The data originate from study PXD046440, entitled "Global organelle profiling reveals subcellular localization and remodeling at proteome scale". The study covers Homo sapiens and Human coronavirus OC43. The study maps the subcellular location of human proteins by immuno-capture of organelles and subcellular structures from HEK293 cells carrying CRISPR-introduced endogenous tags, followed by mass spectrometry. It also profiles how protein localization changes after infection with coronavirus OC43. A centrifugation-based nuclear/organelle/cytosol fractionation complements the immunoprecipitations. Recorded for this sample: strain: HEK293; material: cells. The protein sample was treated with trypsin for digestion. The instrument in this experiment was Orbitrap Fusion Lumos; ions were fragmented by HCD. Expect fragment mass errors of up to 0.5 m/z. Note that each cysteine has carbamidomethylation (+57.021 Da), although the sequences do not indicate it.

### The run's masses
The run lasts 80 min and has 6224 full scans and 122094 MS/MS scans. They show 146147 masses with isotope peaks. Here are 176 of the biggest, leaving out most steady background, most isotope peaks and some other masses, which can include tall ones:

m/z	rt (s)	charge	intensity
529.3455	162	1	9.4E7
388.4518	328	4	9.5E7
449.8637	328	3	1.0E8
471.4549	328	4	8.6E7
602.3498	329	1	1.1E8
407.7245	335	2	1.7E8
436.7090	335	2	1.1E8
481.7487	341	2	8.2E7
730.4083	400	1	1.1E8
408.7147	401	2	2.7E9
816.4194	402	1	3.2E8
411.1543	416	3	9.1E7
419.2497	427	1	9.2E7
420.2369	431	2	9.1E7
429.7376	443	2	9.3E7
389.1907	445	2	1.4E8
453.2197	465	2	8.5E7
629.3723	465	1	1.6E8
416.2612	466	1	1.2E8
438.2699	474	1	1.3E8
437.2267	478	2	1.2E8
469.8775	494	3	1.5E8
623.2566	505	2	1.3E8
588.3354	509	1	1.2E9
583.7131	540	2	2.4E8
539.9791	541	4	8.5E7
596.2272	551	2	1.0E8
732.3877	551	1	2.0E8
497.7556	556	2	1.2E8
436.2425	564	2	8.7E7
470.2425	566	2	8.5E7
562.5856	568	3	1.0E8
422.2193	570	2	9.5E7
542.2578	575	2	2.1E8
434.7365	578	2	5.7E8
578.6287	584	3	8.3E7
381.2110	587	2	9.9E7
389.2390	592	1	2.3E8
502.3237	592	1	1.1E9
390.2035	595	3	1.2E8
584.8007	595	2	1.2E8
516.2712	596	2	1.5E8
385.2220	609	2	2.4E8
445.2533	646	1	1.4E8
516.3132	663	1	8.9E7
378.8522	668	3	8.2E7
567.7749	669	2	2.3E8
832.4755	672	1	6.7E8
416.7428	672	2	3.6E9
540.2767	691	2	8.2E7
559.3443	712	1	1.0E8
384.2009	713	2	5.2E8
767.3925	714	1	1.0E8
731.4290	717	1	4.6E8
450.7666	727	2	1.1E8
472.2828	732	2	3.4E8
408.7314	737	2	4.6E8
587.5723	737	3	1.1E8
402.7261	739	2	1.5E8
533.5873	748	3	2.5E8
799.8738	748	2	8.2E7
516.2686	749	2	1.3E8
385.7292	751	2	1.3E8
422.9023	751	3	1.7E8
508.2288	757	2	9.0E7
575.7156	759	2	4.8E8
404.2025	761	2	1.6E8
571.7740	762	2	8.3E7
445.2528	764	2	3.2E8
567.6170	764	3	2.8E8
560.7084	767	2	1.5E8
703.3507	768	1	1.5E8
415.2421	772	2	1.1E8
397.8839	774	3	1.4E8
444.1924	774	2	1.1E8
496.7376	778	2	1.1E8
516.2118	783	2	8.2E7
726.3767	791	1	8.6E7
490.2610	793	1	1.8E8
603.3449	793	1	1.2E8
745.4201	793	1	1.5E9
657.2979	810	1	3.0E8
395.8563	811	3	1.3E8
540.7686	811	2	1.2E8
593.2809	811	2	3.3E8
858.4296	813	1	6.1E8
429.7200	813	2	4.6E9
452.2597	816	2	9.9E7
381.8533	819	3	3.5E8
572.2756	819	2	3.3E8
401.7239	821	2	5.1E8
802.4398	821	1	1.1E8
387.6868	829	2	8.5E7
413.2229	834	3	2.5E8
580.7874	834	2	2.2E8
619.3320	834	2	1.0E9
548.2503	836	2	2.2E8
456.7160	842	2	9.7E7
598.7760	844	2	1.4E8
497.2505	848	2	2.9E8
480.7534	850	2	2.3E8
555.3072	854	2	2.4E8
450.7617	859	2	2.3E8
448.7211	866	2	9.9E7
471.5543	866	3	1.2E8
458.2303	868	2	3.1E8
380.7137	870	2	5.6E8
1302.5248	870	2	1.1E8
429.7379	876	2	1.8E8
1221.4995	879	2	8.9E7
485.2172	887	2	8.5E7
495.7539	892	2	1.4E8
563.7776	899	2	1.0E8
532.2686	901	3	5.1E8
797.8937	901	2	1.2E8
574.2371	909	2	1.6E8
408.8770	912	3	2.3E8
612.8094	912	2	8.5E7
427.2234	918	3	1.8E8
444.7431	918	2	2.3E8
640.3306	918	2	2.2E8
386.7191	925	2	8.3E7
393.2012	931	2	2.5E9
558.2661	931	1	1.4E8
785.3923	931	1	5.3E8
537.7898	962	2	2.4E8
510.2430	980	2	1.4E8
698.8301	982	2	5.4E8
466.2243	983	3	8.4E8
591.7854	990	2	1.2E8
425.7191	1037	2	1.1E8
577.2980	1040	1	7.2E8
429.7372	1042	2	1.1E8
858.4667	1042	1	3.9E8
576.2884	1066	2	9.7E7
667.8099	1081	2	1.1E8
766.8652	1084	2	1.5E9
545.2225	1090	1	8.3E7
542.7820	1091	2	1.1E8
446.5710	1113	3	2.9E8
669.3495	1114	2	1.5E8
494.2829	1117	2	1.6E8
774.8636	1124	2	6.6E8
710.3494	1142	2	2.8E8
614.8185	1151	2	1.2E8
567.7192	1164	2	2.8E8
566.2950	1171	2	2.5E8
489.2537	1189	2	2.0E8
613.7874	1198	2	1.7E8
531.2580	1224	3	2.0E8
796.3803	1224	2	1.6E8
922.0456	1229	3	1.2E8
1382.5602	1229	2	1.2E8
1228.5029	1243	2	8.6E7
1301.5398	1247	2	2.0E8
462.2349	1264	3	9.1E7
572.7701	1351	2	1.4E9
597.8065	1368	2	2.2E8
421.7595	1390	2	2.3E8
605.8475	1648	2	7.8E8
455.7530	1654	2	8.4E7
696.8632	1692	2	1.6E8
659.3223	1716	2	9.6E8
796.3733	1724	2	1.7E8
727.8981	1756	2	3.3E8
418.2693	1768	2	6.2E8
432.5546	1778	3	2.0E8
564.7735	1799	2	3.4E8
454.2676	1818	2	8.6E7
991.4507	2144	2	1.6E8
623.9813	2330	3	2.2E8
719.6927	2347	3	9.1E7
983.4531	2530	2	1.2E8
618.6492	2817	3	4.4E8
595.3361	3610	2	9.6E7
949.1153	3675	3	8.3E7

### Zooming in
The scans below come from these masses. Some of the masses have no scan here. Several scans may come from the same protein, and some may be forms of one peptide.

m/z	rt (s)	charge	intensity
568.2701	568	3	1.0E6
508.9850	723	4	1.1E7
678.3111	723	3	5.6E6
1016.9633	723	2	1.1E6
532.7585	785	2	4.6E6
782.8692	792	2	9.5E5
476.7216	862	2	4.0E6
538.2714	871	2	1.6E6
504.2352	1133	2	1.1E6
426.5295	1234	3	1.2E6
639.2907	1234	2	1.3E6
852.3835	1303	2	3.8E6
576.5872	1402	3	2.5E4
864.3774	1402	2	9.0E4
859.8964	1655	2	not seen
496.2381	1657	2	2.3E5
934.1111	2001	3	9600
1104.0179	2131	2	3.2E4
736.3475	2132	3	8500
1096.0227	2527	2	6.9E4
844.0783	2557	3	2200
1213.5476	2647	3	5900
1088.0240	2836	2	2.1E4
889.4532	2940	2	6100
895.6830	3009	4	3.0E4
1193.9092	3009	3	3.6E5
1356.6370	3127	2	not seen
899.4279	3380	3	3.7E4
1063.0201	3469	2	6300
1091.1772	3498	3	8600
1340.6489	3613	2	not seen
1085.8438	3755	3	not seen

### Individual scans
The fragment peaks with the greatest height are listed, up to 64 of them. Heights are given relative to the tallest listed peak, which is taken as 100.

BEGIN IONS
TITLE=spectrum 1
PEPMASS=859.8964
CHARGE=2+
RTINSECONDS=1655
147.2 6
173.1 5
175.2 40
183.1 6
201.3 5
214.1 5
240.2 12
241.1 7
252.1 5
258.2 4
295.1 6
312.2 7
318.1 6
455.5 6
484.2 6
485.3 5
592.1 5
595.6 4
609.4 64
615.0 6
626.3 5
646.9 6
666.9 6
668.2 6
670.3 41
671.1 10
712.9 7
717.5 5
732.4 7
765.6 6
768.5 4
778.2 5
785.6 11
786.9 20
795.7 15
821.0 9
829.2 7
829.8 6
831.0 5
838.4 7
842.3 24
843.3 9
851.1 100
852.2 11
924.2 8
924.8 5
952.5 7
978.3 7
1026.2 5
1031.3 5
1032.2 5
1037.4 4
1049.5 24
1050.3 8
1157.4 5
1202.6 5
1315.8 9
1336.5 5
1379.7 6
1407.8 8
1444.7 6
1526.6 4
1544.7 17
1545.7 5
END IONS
Fragment annotation: y1 at 175.2 | y2 at 312.2 | y5 at 670.3 | y6 at 785.6 | y9^2+ at 609.4 | y10^2+ at 666.9 | y12^2+ at 795.7 | b2 at 258.2 | b6 at 778.2 | b8 at 1049.5 | b10 at 1336.5 | b11 at 1407.8 | b12 at 1544.7 | y2-NH3 at 295.1 | y6-NH3 at 768.5 | y10-NH3 at 1315.8 | y11-NH3 at 1444.7 | b2-H2O at 240.2 | b12-H2O at 1526.6 | a11 at 1379.7 | y12-H2O^2+ or y12-NH3^2+ at 786.9 | precursor-H2O^2+ at 851.1 | y5 13C at 671.1 | b8 13C at 1050.3 | b12 13C at 1545.7
Proposed peptide: EQEDYIRDWTAHR
Confidence: 0.99
Protein: Centrosomal protein of 170 kDa (CEP170, Q5SW79) (or a close relative)

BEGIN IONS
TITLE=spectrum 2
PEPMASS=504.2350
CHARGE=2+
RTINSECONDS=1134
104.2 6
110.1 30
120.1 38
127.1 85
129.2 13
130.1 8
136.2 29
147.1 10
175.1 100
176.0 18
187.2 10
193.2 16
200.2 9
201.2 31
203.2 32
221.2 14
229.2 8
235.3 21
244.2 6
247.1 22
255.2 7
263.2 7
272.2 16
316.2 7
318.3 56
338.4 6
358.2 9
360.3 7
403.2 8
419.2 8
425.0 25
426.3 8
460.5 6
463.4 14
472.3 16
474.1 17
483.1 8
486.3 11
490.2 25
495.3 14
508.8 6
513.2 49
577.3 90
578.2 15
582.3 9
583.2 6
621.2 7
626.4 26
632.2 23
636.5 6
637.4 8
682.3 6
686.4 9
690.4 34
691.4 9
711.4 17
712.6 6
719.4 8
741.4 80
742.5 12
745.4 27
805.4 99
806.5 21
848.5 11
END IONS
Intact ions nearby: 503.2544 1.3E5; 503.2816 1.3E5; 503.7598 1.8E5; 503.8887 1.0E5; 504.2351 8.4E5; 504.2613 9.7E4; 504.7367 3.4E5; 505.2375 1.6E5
Fragment annotation: y2 at 272.2 | y3 at 419.2 | y4 at 490.2 | y5 at 577.3 | y6 at 690.4 | y7 at 805.4 | b2 at 203.2 | b3 at 318.3 | y2-NH3 at 255.2 | y4-H2O at 472.3 | y1 or a2 at 175.1 | precursor-H2O^2+ at 495.3 | immonium M at 104.2 | y5 13C at 578.2 | y6 13C at 691.4 | y7 13C at 806.5
Proposed peptide: AMDISAM(+15.99)PR
Confidence: 0.99
Protein: Centrosomal protein of 170 kDa (CEP170, Q5SW79)

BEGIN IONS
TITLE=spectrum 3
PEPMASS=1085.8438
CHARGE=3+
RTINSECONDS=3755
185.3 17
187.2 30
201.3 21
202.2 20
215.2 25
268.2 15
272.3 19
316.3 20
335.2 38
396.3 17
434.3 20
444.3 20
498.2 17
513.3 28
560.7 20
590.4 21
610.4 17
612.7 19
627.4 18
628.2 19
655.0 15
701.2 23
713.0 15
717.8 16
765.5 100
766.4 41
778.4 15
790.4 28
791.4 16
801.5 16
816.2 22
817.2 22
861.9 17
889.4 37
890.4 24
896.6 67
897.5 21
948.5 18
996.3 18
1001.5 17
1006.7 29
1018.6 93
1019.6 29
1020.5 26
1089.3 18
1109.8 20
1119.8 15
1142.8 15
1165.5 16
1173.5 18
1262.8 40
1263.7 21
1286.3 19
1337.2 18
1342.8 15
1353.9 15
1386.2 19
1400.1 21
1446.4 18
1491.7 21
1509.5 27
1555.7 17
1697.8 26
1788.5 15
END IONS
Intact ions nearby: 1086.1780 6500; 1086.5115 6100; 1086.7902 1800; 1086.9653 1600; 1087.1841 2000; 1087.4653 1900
Fragment annotation: y3 at 335.2 | y4 at 434.3 | y7 at 765.5 | y8 at 896.6 | y11 at 1165.5 | y12 at 1262.8 | y15 at 1697.8 | y20^2+ at 1119.8 | b5 at 627.4 | b6 at 790.4 | b7 at 889.4 | b8 at 1018.6 | b27^2+ at 1555.7 | b5-NH3 at 610.4 | b8-NH3 at 1001.5 | y7 13C at 766.4 | b6 13C at 791.4 | b7 13C at 890.4 | y8 13C at 897.5 | b8 13C at 1019.6 | y12 13C at 1263.7
Proposed peptide: HFQTLYVEPGLCLCDCPGLVMPSFVSTK
Confidence: 0.90
Protein: Large subunit GTPase 1 homolog (LSG1, Q9H089)

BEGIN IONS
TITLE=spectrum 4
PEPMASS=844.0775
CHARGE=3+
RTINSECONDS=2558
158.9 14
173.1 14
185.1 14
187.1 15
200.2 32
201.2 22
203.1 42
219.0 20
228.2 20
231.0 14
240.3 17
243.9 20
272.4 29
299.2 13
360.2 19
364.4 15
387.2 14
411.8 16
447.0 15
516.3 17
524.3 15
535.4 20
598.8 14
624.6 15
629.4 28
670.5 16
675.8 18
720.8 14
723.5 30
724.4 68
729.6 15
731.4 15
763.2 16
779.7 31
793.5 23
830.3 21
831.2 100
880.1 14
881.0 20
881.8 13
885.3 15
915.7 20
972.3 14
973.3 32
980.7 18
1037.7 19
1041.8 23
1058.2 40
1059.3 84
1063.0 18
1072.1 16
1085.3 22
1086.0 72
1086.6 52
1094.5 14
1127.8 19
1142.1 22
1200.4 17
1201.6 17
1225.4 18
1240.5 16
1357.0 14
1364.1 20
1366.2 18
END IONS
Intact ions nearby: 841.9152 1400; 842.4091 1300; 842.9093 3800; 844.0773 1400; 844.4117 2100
Fragment annotation: y2 at 272.4 | y12^2+ at 723.5 | y13^2+ at 779.7 | y14^2+ at 830.3 | y15^2+ at 880.1 | y16^2+ at 915.7 | y17^2+ at 973.3 | y18^2+ at 1037.7 | y19^2+ at 1086.0 | y19^3+ at 724.4 | y21^2+ at 1200.4 | b2 at 231.0 | b3 at 360.2 | b9 at 972.3 | b10 at 1085.3 | b16-H2O^2+ at 881.0 | a2 at 203.1
Proposed peptide: MVEPEN(+0.98)AVTITPLRPEDDYSPR
Confidence: 0.85
Could also be: MVEPENAVTITPLRPEDDYSPR via the M+1 peak (prob. 0.10)
The extra dalton could be deamidation or an isotope peak.
Protein: Protein scribble homolog (SCRIB, Q14160)

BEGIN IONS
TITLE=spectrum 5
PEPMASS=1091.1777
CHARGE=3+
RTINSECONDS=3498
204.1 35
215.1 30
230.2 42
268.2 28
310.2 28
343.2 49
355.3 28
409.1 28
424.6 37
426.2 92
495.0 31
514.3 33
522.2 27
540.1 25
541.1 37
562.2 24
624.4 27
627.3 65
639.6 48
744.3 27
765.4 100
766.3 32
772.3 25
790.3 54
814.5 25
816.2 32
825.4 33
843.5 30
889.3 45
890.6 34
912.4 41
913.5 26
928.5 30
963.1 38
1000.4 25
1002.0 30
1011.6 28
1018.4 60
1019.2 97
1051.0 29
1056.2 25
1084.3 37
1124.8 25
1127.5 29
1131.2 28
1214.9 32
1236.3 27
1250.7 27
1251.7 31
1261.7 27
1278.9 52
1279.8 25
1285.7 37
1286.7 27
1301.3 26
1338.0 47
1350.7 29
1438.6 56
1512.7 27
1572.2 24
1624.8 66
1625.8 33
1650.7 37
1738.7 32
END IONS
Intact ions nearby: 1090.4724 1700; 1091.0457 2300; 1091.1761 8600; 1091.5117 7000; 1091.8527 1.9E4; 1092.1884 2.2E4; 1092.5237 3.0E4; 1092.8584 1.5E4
Against scan 3, the neutral mass is about 16.00 Da heavier. Recurring here: scan 3's b5, b6, b7, b8 and y7. Shifted by that mass, divided by the ion's charge: scan 3's y8 to 912.4, y12 to 1278.9, y20^2+ to 1127.5.
Fragment annotation: y7 at 765.4 | y8 at 912.4 | y9 at 1011.6 | y10 at 1124.8 | y12 at 1278.9 | y13 at 1438.6 | y20^2+ at 1127.5 | b4 at 514.3 | b5 at 627.3 | b6 at 790.3 | b7 at 889.3 | b8 at 1018.4 | b11 at 1285.7 | b19^2+ at 1131.2 | b26^2+ at 1512.7 | y12-NH3 at 1261.7 | b6-H2O at 772.3 | b8-H2O at 1000.4 | y7 13C at 766.3 | y8 13C at 913.5 | y12 13C at 1279.8 | b11 13C at 1286.7
Proposed peptide: HFQTLYVEPGLCLCDCPGLVM(+15.99)PSFVSTK
Confidence: 0.99
Protein: Large subunit GTPase 1 homolog (LSG1, Q9H089)

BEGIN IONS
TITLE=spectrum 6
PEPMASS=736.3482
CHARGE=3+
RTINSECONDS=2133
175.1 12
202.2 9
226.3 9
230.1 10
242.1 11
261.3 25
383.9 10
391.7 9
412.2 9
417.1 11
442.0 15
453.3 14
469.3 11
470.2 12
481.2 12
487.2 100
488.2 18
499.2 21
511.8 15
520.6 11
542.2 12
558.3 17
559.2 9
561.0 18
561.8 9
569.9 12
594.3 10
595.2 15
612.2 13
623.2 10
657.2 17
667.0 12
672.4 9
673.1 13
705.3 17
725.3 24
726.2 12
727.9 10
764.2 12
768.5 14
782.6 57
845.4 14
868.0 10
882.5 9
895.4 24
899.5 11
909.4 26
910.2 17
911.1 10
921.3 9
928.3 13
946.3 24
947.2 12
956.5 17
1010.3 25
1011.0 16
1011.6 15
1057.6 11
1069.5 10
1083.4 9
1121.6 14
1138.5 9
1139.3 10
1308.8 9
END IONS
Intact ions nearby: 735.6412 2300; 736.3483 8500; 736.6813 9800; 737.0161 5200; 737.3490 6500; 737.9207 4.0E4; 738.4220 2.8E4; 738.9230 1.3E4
Fragment annotation: y2 at 261.3 | y4 at 487.2 | y6 at 705.3 | y9 at 1010.3 | y10 at 1138.5 | y10^2+ at 569.9 | b2 at 175.1 | b7 at 673.1 | b9 at 899.5 | b10 at 956.5 | b11 at 1069.5 | y4-H2O at 469.3 | b5-H2O at 412.2 | b9-NH3 at 882.5 | y5 or b6 at 558.3 | y8 or b18^2+ at 909.4 | y4 13C at 488.2
Proposed peptide: SSPGTQDLLGIQTGM(+15.99)M(+15.99)APENK
Confidence: 0.99
Protein: Centrosomal protein of 170 kDa (CEP170, Q5SW79)

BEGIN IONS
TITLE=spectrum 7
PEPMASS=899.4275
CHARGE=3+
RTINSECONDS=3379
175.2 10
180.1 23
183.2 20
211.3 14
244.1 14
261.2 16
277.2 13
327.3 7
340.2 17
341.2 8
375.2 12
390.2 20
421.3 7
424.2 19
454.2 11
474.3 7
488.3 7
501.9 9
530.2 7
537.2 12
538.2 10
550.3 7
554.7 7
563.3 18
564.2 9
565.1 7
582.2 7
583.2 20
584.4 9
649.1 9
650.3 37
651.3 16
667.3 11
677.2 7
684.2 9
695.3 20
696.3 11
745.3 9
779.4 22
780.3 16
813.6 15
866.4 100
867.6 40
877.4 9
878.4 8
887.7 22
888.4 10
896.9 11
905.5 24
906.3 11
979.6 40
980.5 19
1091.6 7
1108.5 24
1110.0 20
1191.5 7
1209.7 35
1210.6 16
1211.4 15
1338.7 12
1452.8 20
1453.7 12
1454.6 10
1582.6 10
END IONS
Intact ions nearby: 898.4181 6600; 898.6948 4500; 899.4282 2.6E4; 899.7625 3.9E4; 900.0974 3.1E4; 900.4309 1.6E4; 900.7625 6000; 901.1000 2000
Fragment annotation: y1 at 175.2 | y3 at 375.2 | y5 at 563.3 | y6 at 650.3 | y7 at 779.4 | y8 at 866.4 | y9 at 979.6 | y10 at 1108.5 | y10^2+ at 554.7 | y11 at 1209.7 | y12 at 1338.7 | y13 at 1452.8 | b2 at 261.2 | b3 at 390.2 | b4 at 537.2 | b6 at 695.3 | b8 at 905.5 | b9^2+ at 501.9 | y4-H2O at 488.3 | y10-NH3 at 1091.6 | y11-H2O at 1191.5 | y16-H2O^2+ at 887.7 | b6-H2O at 677.2 | a6 at 667.3 | y5 13C at 564.2 | y6 13C at 651.3 | b6 13C at 696.3 | y9 13C at 980.5 | y11 13C at 1210.6 | y13 13C at 1453.7
Proposed peptide: IM(+15.99)EFSAPLPLENETEISESGMTVR
Confidence: 0.99
Protein: Centrosomal protein of 170 kDa (CEP170, Q5SW79)

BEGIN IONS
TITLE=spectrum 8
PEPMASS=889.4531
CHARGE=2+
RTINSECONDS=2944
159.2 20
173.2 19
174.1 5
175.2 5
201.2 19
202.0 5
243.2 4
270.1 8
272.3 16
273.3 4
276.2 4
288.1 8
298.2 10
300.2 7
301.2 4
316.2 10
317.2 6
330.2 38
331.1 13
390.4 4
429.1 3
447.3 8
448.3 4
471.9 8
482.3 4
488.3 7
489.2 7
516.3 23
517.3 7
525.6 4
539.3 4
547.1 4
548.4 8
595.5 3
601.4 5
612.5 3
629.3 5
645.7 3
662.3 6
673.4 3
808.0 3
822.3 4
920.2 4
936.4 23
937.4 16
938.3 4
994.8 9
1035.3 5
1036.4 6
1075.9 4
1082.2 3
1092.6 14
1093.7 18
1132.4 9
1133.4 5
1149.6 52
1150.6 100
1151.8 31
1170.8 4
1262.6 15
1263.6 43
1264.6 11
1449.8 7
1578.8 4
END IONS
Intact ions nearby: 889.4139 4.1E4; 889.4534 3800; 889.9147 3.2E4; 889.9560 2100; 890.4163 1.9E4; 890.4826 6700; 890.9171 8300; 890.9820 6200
Fragment annotation: none made
Proposed peptide: not identified

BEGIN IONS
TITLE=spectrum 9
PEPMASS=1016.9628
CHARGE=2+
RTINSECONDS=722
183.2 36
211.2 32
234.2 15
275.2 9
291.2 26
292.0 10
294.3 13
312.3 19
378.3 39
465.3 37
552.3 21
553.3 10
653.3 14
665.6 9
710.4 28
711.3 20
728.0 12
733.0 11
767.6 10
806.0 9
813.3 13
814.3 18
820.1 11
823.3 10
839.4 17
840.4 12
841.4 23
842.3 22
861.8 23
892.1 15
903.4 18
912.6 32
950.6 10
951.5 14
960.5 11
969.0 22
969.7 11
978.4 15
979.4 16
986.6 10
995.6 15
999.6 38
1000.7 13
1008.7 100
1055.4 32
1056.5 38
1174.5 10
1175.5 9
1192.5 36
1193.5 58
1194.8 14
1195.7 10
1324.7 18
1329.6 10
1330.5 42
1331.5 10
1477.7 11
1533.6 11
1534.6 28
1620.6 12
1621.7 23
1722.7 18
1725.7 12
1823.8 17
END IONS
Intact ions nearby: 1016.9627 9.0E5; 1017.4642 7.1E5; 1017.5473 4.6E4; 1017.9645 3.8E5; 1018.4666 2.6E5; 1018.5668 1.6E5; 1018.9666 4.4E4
Fragment annotation: y2 at 234.2 | y3 at 291.2 | y4 at 378.3 | y5 at 465.3 | y6 at 552.3 | y7 at 653.3 | y8 at 710.4 | y9 at 839.4 | y11 at 1055.4 | y12 at 1192.5 | y13 at 1329.6 | y15 at 1533.6 | y15^2+ at 767.6 | y16 at 1620.6 | b2 at 211.2 | b3 at 312.3 | b8 at 841.4 | b9 at 978.4 | y12-H2O at 1174.5 | b3-H2O at 294.3 | b9-H2O at 960.5 | a2 at 183.2 | a9 at 950.6 | y6 13C at 553.3 | y9 13C at 840.4
Proposed peptide: PLTTSGFHHSEEGTSSSGSK
Confidence: 0.99
Protein: Centrosomal protein of 170 kDa (CEP170, Q5SW79)

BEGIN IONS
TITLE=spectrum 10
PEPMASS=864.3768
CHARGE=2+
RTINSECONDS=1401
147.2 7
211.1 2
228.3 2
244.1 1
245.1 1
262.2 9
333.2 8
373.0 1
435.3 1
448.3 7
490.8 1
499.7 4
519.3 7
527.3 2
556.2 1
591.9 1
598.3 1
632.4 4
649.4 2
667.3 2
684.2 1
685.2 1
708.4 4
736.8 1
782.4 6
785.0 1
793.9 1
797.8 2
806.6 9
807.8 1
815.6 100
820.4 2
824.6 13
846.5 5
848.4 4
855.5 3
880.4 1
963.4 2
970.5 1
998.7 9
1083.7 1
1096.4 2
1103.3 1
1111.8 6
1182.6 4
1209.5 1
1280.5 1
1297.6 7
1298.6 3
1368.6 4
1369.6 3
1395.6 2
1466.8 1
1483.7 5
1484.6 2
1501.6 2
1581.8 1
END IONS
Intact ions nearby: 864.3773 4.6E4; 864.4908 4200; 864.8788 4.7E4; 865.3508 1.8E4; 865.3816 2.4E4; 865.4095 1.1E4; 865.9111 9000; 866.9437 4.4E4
Fragment annotation: y1 at 147.2 | y2 at 262.2 | y3 at 333.2 | y4 at 448.3 | y5 at 519.3 | y6 at 632.4 | y8 at 848.4 | b2 at 228.3 | b5 at 527.3 | b8 at 880.4 | b10 at 1096.4 | b11 at 1209.5 | b13 at 1395.6 | b2-NH3 at 211.1 | b7-H3PO4 at 667.3 | b8-H3PO4 at 782.4 | b10-H3PO4^2+ at 499.7 | b12-H3PO4 at 1182.6 | b13-H3PO4 at 1297.6 | b13-H3PO4^2+ at 649.4 | b14-H3PO4 at 1368.6 | b15-H3PO4 at 1483.7 | precursor-H3PO4^2+ at 815.6 | precursor-H2O^2+ at 855.5 | b13-H3PO4 13C at 1298.6 | b15-H3PO4 13C at 1484.6
Proposed peptide: ARLGEAS(+79.97)DSELADADK
Confidence: 0.98
Protein: Centrosomal protein of 170 kDa (CEP170, Q5SW79)

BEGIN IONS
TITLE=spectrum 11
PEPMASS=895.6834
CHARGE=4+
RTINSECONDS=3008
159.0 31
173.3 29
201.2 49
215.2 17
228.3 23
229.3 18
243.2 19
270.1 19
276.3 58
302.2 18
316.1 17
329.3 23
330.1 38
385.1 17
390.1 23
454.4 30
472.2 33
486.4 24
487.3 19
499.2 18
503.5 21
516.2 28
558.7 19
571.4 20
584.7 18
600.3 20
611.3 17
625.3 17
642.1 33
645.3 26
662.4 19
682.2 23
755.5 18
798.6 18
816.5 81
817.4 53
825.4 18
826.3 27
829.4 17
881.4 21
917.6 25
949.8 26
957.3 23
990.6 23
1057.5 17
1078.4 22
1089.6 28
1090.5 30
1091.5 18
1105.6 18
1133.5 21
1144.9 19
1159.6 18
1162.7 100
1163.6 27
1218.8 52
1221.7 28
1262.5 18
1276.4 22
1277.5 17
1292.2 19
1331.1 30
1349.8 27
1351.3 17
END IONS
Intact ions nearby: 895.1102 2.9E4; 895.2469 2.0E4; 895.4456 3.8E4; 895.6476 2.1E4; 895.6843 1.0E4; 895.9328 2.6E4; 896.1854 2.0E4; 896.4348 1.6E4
Fragment annotation: y2 at 276.3 | y6 at 662.4 | y8 at 816.5 | y11 at 1089.6 | y17^2+ at 825.4 | y26^2+ at 1218.8 | b2 at 243.2 | b4 at 472.2 | b5 at 571.4 | b6 at 642.1 | y4-H2O at 486.4 | y6-NH3 at 645.3 | y8-H2O at 798.6 | b6-NH3 at 625.3 | a2 at 215.2 | a3 at 329.3 | y9 or y19^2+ at 917.6 | y8 13C at 817.4
Proposed peptide: EINDVAGEIDSVTSSGTAPSTTVSTAATTPGSAIDTR
Confidence: 0.90
Protein: Centrosomal protein of 170 kDa (CEP170, Q5SW79)

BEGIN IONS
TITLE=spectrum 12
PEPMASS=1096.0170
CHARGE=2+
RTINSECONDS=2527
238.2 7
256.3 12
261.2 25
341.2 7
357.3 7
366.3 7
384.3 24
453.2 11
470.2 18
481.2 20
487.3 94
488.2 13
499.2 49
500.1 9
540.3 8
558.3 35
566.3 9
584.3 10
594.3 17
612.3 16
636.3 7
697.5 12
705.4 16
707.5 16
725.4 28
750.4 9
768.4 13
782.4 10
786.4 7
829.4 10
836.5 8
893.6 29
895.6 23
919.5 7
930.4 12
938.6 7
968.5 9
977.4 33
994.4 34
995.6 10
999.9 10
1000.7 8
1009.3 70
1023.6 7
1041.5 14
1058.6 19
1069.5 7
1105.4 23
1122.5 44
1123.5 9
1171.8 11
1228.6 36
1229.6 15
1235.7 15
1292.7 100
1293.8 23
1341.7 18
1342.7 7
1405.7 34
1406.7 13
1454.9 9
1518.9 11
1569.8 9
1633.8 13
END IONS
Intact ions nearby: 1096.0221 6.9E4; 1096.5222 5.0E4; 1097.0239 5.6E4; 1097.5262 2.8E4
Compared with scan 6, this peptide measures about 16.00 Da lighter. Shared peaks include scan 6's b11, y2, y4 and y6. Shifted by that mass: scan 6's y9 to 994.4, y10 to 1122.5.
Fragment annotation: y2 at 261.2 | y4 at 487.3 | y6 at 705.4 | y7 at 836.5 | y8 at 893.6 | y9 at 994.4 | y10 at 1122.5 | y11 at 1235.7 | y12 at 1292.7 | y13 at 1405.7 | y14 at 1518.9 | y19^2+ at 1009.3 | b8 at 786.4 | b11 at 1069.5 | y4-NH3 at 470.2 | b8-H2O at 768.4 | b10-H2O at 938.6 | b6-H2O or y5-H2O at 540.3 | y5 or b6 at 558.3 | y15 or b16 at 1633.8 | y4 13C at 488.2 | y9 13C at 995.6 | y10 13C at 1123.5 | y12 13C at 1293.8 | y13 13C at 1406.7
Proposed peptide: SSPGTQDLLGIQTGMM(+15.99)APENK
Confidence: 0.95
Could also be: SSPGTQDLLGIQTGM(+15.99)MAPENK (prob. 0.05)
Localization is not certain.
Protein: Centrosomal protein of 170 kDa (CEP170, Q5SW79)

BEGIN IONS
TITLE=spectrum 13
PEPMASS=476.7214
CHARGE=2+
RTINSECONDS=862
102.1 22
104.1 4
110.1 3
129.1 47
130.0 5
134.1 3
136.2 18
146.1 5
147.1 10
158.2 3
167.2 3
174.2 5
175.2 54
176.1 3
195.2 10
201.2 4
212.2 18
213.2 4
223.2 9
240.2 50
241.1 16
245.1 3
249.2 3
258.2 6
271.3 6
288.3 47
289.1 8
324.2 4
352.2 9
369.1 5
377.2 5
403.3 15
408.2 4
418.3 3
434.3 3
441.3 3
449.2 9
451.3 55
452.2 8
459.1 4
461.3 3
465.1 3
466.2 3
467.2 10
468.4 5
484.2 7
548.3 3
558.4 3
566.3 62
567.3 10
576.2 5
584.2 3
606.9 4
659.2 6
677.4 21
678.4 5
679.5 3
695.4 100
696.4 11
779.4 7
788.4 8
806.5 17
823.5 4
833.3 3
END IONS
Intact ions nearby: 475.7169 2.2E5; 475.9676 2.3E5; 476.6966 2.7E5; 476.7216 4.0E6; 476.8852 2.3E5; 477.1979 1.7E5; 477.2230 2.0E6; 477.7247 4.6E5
Fragment annotation: y1 at 175.2 | y2 at 288.3 | y3 at 451.3 | y4 at 566.3 | y5 at 695.4 | y6 at 823.5 | b2 at 258.2 | y1-NH3 at 158.2 | y2-NH3 at 271.3 | y3-NH3 at 434.3 | y4-H2O at 548.3 | y5-H2O at 677.4 | y6-H2O^2+ at 403.3 | b2-H2O at 240.2 | b3-H2O at 369.1 | b4-H2O at 484.2 | a1 at 102.1 | immonium Y at 136.2 | y3 13C at 452.2 | y4 13C at 567.3 | y5 13C at 696.4
Proposed peptide: EQEDYIR
Confidence: 0.99
Protein: Centrosomal protein of 170 kDa (CEP170, Q5SW79) (or a close relative)

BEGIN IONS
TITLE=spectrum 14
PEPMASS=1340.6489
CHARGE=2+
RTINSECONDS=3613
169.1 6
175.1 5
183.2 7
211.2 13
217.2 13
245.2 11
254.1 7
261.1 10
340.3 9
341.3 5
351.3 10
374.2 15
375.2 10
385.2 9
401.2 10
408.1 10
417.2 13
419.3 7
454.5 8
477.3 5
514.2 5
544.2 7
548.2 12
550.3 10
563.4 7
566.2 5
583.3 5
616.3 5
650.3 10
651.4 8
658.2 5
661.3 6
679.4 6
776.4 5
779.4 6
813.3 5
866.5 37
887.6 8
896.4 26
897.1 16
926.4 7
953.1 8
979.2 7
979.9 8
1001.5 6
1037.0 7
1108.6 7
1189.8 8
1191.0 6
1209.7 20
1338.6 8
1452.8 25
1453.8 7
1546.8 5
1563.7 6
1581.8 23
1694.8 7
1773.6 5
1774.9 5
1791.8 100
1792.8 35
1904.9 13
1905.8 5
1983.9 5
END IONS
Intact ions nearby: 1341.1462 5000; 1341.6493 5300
Against scan 7, the neutral mass is about 15.98 Da lighter. The peaks in common include that scan's y5, y6, y7, y8, y10, y11, y12 and y13. Shifted by that mass: scan 7's b2 to 245.2, b3 to 374.2, b6 to 679.4.
Fragment annotation: y1 at 175.1 | y5 at 563.4 | y6 at 650.3 | y7 at 779.4 | y8 at 866.5 | y10 at 1108.6 | y11 at 1209.7 | y12 at 1338.6 | y13 at 1452.8 | y14 at 1581.8 | y15 at 1694.8 | y16 at 1791.8 | y16^2+ at 896.4 | y17 at 1904.9 | y17^2+ at 953.1 | y18^2+ at 1001.5 | y19^2+ at 1037.0 | b2 at 245.2 | b3 at 374.2 | b6 at 679.4 | b7 at 776.4 | y14-H2O at 1563.7 | y16-H2O^2+ at 887.6 | y18-H2O at 1983.9 | b6-H2O at 661.3 | a2 at 217.2 | y16 13C at 1792.8 | y17 13C at 1905.8
Proposed peptide: IMEFSAPLPLENETEISESGMTVR
Confidence: 0.99
Protein: Centrosomal protein of 170 kDa (CEP170, Q5SW79)

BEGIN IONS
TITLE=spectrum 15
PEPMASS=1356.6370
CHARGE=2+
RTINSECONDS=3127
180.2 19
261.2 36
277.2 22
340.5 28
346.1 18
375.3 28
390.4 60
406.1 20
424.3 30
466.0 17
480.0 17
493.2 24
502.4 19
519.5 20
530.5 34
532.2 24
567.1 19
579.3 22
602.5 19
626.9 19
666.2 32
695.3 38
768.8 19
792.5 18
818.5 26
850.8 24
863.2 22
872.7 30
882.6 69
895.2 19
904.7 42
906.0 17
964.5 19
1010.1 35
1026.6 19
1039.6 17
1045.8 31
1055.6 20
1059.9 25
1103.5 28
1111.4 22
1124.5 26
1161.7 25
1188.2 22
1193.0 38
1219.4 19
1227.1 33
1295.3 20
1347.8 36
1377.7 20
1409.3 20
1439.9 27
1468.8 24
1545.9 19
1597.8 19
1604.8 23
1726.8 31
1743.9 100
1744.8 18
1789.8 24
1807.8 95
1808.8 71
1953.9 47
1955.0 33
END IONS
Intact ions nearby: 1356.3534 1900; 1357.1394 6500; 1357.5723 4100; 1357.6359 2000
Compared with scan 7, the neutral mass is about 16.00 Da heavier. Recurring here: that scan's b2, b3, b6 and y3. Shifted by that mass: scan 7's y5 to 579.3, y6 to 666.2, y8 to 882.6, y10 to 1124.5, y13 to 1468.8.
Fragment annotation: y3 at 375.3 | y5 at 579.3 | y6 at 666.2 | y8 at 882.6 | y10 at 1124.5 | y13 at 1468.8 | y14 at 1597.8 | y16 at 1807.8 | y16^2+ at 904.7 | b2 at 261.2 | b3 at 390.4 | b6 at 695.3 | b7 at 792.5 | y16-H2O at 1789.8 | precursor-H2O^2+ at 1347.8 | y16 13C at 1808.8
Proposed peptide: IM(+15.99)EFSAPLPLENETEISESGM(+15.99)TVR
Confidence: 0.99
Protein: Centrosomal protein of 170 kDa (CEP170, Q5SW79)

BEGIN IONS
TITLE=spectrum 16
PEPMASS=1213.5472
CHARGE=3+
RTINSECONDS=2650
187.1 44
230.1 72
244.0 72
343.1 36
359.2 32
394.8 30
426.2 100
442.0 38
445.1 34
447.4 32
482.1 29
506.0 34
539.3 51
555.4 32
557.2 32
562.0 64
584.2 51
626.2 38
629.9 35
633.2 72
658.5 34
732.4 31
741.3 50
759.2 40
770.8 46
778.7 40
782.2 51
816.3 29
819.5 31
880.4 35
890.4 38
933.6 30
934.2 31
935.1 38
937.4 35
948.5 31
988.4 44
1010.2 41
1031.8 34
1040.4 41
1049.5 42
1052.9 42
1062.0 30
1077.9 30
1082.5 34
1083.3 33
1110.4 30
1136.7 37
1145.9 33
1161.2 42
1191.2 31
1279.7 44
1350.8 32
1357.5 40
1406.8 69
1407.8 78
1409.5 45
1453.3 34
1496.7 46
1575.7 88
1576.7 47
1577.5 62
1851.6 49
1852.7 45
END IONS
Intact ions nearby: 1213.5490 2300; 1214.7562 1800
Fragment annotation: y8 at 819.5 | y9 at 948.5 | y14 at 1406.8 | y21^2+ at 1049.5 | b5 at 506.0
Proposed peptide: SDSSEGFLQLPHQDSQDSSSVGSNSLEDGQTLGTK via the M+1 peak
Confidence: 0.45
Could also be: SDSSEGFLQLPHQDSQDSSSVGSN(+0.98)SLEDGQTLGTK (prob. 0.05)
Protein: Girdin (CCDC88A, Q3V6T2), if the peptide is right

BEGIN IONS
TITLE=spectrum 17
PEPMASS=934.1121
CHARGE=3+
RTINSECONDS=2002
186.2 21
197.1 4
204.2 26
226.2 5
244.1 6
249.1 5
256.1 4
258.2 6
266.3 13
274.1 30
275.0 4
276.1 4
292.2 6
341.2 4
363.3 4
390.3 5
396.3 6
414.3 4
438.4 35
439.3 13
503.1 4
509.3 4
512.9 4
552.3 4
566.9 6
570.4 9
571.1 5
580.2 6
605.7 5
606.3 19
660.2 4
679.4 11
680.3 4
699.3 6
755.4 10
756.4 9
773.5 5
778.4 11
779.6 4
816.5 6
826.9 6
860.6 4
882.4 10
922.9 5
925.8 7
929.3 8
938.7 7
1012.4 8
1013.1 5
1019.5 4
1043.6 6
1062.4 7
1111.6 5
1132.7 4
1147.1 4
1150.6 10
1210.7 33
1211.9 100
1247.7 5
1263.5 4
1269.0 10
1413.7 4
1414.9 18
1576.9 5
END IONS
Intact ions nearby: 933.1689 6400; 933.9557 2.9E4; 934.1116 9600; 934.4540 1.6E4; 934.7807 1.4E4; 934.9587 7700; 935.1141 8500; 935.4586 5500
Fragment annotation: y3 at 390.3 | y9 at 1132.7 | y9^2+ at 566.9 | y10 at 1247.7 | y14^2+ at 860.6 | y16^2+ at 938.7 | y17^2+ at 1012.4 | y21^2+ at 1210.7 | b2 at 266.3 | b4 at 509.3 | b5 at 580.2 | b6 at 679.4 | b7 at 778.4 | b22^2+ at 1263.5 | y2-H2O at 258.2 | b2-NH3 at 249.1 | b3-H2O at 363.3 | b6 13C at 680.3 | b7 13C at 779.6
Proposed peptide: HQDQAVVFGVDDNQDYNRPVINEK
Confidence: 0.99
Protein: a variant or close relative of Centrosomal protein of 170 kDa (CEP170, Q5SW79)

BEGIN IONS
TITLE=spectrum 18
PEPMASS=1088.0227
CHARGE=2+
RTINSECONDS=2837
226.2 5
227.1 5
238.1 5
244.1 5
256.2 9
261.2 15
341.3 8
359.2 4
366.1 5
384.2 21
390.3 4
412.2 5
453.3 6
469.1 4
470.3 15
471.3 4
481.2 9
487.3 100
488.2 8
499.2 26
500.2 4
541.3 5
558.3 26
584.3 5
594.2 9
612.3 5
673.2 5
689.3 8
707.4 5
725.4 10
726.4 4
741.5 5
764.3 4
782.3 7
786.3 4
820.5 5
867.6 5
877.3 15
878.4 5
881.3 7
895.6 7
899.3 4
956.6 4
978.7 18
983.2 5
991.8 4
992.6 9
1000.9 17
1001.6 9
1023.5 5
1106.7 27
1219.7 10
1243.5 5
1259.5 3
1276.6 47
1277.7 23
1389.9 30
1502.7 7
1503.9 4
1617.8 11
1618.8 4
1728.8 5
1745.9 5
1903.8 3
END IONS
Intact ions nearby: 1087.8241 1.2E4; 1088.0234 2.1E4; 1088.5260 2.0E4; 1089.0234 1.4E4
Against scan 12, this peptide measures about 15.99 Da lighter. Recurring here: scan 12's b8, y2 and y4. Shifted by that mass: scan 12's y6 to 689.3, y7 to 820.5, y8 to 877.3, y9 to 978.7, y10 to 1106.7.
Fragment annotation: y2 at 261.2 | y3 at 390.3 | y4 at 487.3 | y6 at 689.3 | y7 at 820.5 | y8 at 877.3 | y9 at 978.7 | y10 at 1106.7 | y11 at 1219.7 | y12 at 1276.6 | y13 at 1389.9 | y14 at 1502.7 | y16 at 1745.9 | y18 at 1903.8 | y19^2+ at 1000.9 | b8 at 786.3 | b10 at 956.6 | y4-NH3 at 470.3 | y12-NH3 at 1259.5 | y16-NH3 at 1728.8 | b5-H2O at 412.2 | b6 or y5 at 558.3 | y15 or b16 at 1617.8 | y4-NH3 13C at 471.3 | y4 13C at 488.2 | y8 13C at 878.4 | y12 13C at 1277.7 | y14 13C at 1503.9
Proposed peptide: SSPGTQDLLGIQTGMMAPENK
Confidence: 0.99
Protein: Centrosomal protein of 170 kDa (CEP170, Q5SW79)

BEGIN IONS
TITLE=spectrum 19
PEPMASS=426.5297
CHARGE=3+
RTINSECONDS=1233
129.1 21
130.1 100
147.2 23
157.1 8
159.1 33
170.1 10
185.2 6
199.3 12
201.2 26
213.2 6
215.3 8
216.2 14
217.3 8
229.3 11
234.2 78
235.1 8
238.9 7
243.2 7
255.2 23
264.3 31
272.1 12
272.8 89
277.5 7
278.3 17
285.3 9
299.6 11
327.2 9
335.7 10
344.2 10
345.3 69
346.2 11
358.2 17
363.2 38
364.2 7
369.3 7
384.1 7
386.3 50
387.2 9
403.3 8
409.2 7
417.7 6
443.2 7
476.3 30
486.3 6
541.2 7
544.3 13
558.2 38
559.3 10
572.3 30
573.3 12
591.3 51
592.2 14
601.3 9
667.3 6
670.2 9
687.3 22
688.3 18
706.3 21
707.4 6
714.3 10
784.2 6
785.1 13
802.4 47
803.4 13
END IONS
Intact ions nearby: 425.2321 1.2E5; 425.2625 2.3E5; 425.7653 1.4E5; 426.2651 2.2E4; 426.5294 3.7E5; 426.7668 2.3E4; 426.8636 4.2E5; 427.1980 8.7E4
Fragment annotation: y1 at 147.2 | y2 at 234.2 | y3 at 363.2 | y4 at 476.3 | y4^2+ at 238.9 | y5 at 591.3 | y6 at 706.3 | b2 at 272.1 | b3 at 386.3 | b4 at 572.3 | b5 at 687.3 | b5^2+ at 344.2 | b6 at 802.4 | y1-H2O at 129.1 | y1-NH3 at 130.1 | y2-H2O at 216.2 | b6-H2O at 784.2 | a3 at 358.2 | a4 at 544.3 | immonium W at 159.1 | y3 13C at 364.2 | b3 13C at 387.2 | b4 13C at 573.3 | y5 13C at 592.2 | y6 13C at 707.4 | b6 13C at 803.4
Proposed peptide: DRNWDDIESK
Confidence: 0.99
Protein: Centrosomal protein of 170 kDa (CEP170, Q5SW79) (or a close relative)

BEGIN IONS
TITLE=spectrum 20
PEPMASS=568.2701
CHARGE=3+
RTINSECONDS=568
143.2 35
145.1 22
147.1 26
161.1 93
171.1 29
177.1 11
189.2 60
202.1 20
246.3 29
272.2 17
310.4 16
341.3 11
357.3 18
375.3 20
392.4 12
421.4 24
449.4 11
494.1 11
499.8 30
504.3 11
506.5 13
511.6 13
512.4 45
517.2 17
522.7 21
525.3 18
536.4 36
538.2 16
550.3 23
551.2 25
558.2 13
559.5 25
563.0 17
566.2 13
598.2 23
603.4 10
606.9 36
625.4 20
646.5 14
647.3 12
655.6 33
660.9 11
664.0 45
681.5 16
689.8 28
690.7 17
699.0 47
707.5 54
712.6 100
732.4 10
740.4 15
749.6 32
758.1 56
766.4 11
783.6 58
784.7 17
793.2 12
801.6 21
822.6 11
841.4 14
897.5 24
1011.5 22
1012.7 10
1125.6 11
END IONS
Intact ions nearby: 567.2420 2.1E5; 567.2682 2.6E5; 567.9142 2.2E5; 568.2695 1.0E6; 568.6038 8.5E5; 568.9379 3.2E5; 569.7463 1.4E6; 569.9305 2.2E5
Fragment annotation: y1 at 147.1 | y2 at 246.3 | y3 at 375.3 | y4 at 512.4 | y5 at 625.4 | y6 at 712.6 | y7 at 783.6 | y7^2+ at 392.4 | y8 at 897.5 | y8^2+ at 449.4 | y9 at 1011.5 | y9^2+ at 506.5 | y10 at 1125.6 | y11^2+ at 606.9 | y12^2+ at 664.0 | y13^2+ at 707.5 | y14^2+ at 758.1 | y15^2+ at 801.6 | b2 at 189.2 | b2-H2O at 171.1 | b3-H2O at 272.2 | a2 at 161.1 | a6 at 550.3 | y7 13C at 784.7 | y9 13C at 1012.7
Proposed peptide: TSTSNSNNNASLHEVK
Confidence: 0.99
Protein: Girdin (CCDC88A, Q3V6T2)

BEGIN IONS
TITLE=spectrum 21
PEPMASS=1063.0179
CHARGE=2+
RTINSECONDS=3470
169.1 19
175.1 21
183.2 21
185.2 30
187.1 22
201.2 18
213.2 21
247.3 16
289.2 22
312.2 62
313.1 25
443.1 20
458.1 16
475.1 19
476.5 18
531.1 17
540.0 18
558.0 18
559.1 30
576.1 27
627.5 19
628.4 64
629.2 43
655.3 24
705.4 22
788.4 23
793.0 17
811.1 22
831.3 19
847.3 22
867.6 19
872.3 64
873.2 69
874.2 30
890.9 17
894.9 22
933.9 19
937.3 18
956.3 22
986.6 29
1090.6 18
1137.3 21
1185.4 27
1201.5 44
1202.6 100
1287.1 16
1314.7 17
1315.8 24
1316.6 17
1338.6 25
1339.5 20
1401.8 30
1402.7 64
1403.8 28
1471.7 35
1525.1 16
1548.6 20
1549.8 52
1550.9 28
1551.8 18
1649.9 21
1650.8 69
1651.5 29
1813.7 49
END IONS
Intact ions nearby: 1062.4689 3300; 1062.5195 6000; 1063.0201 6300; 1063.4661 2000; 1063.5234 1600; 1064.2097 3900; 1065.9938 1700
Fragment annotation: y1 at 175.1 | y2 at 289.2 | y4 at 531.1 | y5 at 628.4 | y7 at 872.3 | y8 at 986.6 | y10 at 1202.6 | y11 at 1315.8 | y12 at 1402.7 | y13 at 1549.8 | y14 at 1650.8 | y15 at 1813.7 | b2 at 213.2 | b3 at 312.2 | b4 at 475.1 | b5 at 576.1 | b6-H2O at 705.4 | a2 at 185.2 | y11 13C at 1316.6 | y12 13C at 1403.8 | y13 13C at 1550.9
Proposed peptide: DPVYTFSISQ(+0.98)NPFPIENR
Confidence: 0.80
Could also be: DPVYTFSISQN(+0.98)PFPIENR (prob. 0.10)
Localization is not certain.
Protein: Nuclear protein localization protein 4 homolog (NPLOC4, Q8TAT6)

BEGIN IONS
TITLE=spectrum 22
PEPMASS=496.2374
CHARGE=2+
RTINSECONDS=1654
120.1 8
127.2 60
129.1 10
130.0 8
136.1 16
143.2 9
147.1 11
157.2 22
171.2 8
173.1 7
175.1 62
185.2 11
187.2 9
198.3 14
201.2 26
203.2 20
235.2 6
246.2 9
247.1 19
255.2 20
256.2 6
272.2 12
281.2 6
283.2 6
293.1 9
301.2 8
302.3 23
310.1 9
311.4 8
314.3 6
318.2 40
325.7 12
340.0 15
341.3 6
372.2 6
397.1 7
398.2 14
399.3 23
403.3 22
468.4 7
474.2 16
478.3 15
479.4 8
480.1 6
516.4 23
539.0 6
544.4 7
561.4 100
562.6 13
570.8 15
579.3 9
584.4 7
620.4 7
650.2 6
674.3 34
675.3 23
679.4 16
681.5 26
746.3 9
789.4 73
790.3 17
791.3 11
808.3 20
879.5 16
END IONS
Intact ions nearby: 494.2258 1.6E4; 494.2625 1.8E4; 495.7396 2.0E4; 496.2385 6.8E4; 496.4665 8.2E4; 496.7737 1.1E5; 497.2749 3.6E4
Against scan 2, the neutral mass is about 16.00 Da lighter. Recurring here: that scan's b2, b3 and y2. Shifted by that mass: scan 2's y3 to 403.3, y4 to 474.2, y5 to 561.4, y6 to 674.3, y7 to 789.4.
Fragment annotation: y2 at 272.2 | y3 at 403.3 | y4 at 474.2 | y5 at 561.4 | y5^2+ at 281.2 | y6 at 674.3 | y7 at 789.4 | b2 at 203.2 | b3 at 318.2 | y1-H2O at 157.2 | y2-NH3 at 255.2 | y5-NH3 at 544.4 | b2-H2O at 185.2 | y1 or a2 at 175.1 | y7 13C at 790.3
Proposed peptide: AMDISAMPR
Confidence: 0.99
Protein: Centrosomal protein of 170 kDa (CEP170, Q5SW79)

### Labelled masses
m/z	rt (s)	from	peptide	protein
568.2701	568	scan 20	TSTSNSNNNASLHEVK	CCDC88A
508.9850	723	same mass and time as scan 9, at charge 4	PLTTSGFHHSEEGTSSSGSK	CEP170
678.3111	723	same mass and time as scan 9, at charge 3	PLTTSGFHHSEEGTSSSGSK	CEP170
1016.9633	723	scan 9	PLTTSGFHHSEEGTSSSGSK	CEP170
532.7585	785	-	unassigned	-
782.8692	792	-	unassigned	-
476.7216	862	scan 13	EQEDYIR	CEP170 (or a close relative)
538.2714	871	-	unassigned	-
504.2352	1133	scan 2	AMDISAM(+15.99)PR	CEP170
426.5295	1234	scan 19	DRNWDDIESK	CEP170 (or a close relative)
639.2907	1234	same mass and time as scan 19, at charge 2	DRNWDDIESK	CEP170 (or a close relative)
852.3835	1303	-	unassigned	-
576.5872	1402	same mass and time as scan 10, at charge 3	ARLGEAS(+79.97)DSELADADK	CEP170
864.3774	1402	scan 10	ARLGEAS(+79.97)DSELADADK	CEP170
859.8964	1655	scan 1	EQEDYIRDWTAHR	CEP170 (or a close relative)
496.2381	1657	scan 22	AMDISAMPR	CEP170
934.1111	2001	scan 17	HQDQAVVFGVDDNQDYNRPVINEK	a variant or close relative of CEP170
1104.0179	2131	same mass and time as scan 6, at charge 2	SSPGTQDLLGIQTGM(+15.99)M(+15.99)APENK	CEP170
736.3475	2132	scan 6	SSPGTQDLLGIQTGM(+15.99)M(+15.99)APENK	CEP170
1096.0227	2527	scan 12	SSPGTQDLLGIQTGMM(+15.99)APENK (site uncertain)	CEP170
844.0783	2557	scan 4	MVEPEN(+0.98)AVTITPLRPEDDYSPR	SCRIB
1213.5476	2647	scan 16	SDSSEGFLQLPHQDSQDSSSVGSNSLEDGQTLGTK via the M+1 peak (only a guess)	CCDC88A, if the peptide is right
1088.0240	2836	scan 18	SSPGTQDLLGIQTGMMAPENK	CEP170
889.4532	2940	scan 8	unassigned	-
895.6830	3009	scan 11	EINDVAGEIDSVTSSGTAPSTTVSTAATTPGSAIDTR	CEP170
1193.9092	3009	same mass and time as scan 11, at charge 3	EINDVAGEIDSVTSSGTAPSTTVSTAATTPGSAIDTR	CEP170
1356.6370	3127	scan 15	IM(+15.99)EFSAPLPLENETEISESGM(+15.99)TVR	CEP170
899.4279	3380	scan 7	IM(+15.99)EFSAPLPLENETEISESGMTVR	CEP170
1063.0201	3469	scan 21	DPVYTFSISQ(+0.98)NPFPIENR (site uncertain)	NPLOC4
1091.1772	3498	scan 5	HFQTLYVEPGLCLCDCPGLVM(+15.99)PSFVSTK	LSG1
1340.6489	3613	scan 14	IMEFSAPLPLENETEISESGMTVR	CEP170
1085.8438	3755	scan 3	HFQTLYVEPGLCLCDCPGLVMPSFVSTK	LSG1

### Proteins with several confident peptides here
- Scans 1, 2, 6, 7, 9, 10, 11, 12, 13, 14, 15, 17, 18, 19 and 22: 10 peptides of Centrosomal protein of 170 kDa (CEP170, Q5SW79) or of its close relatives.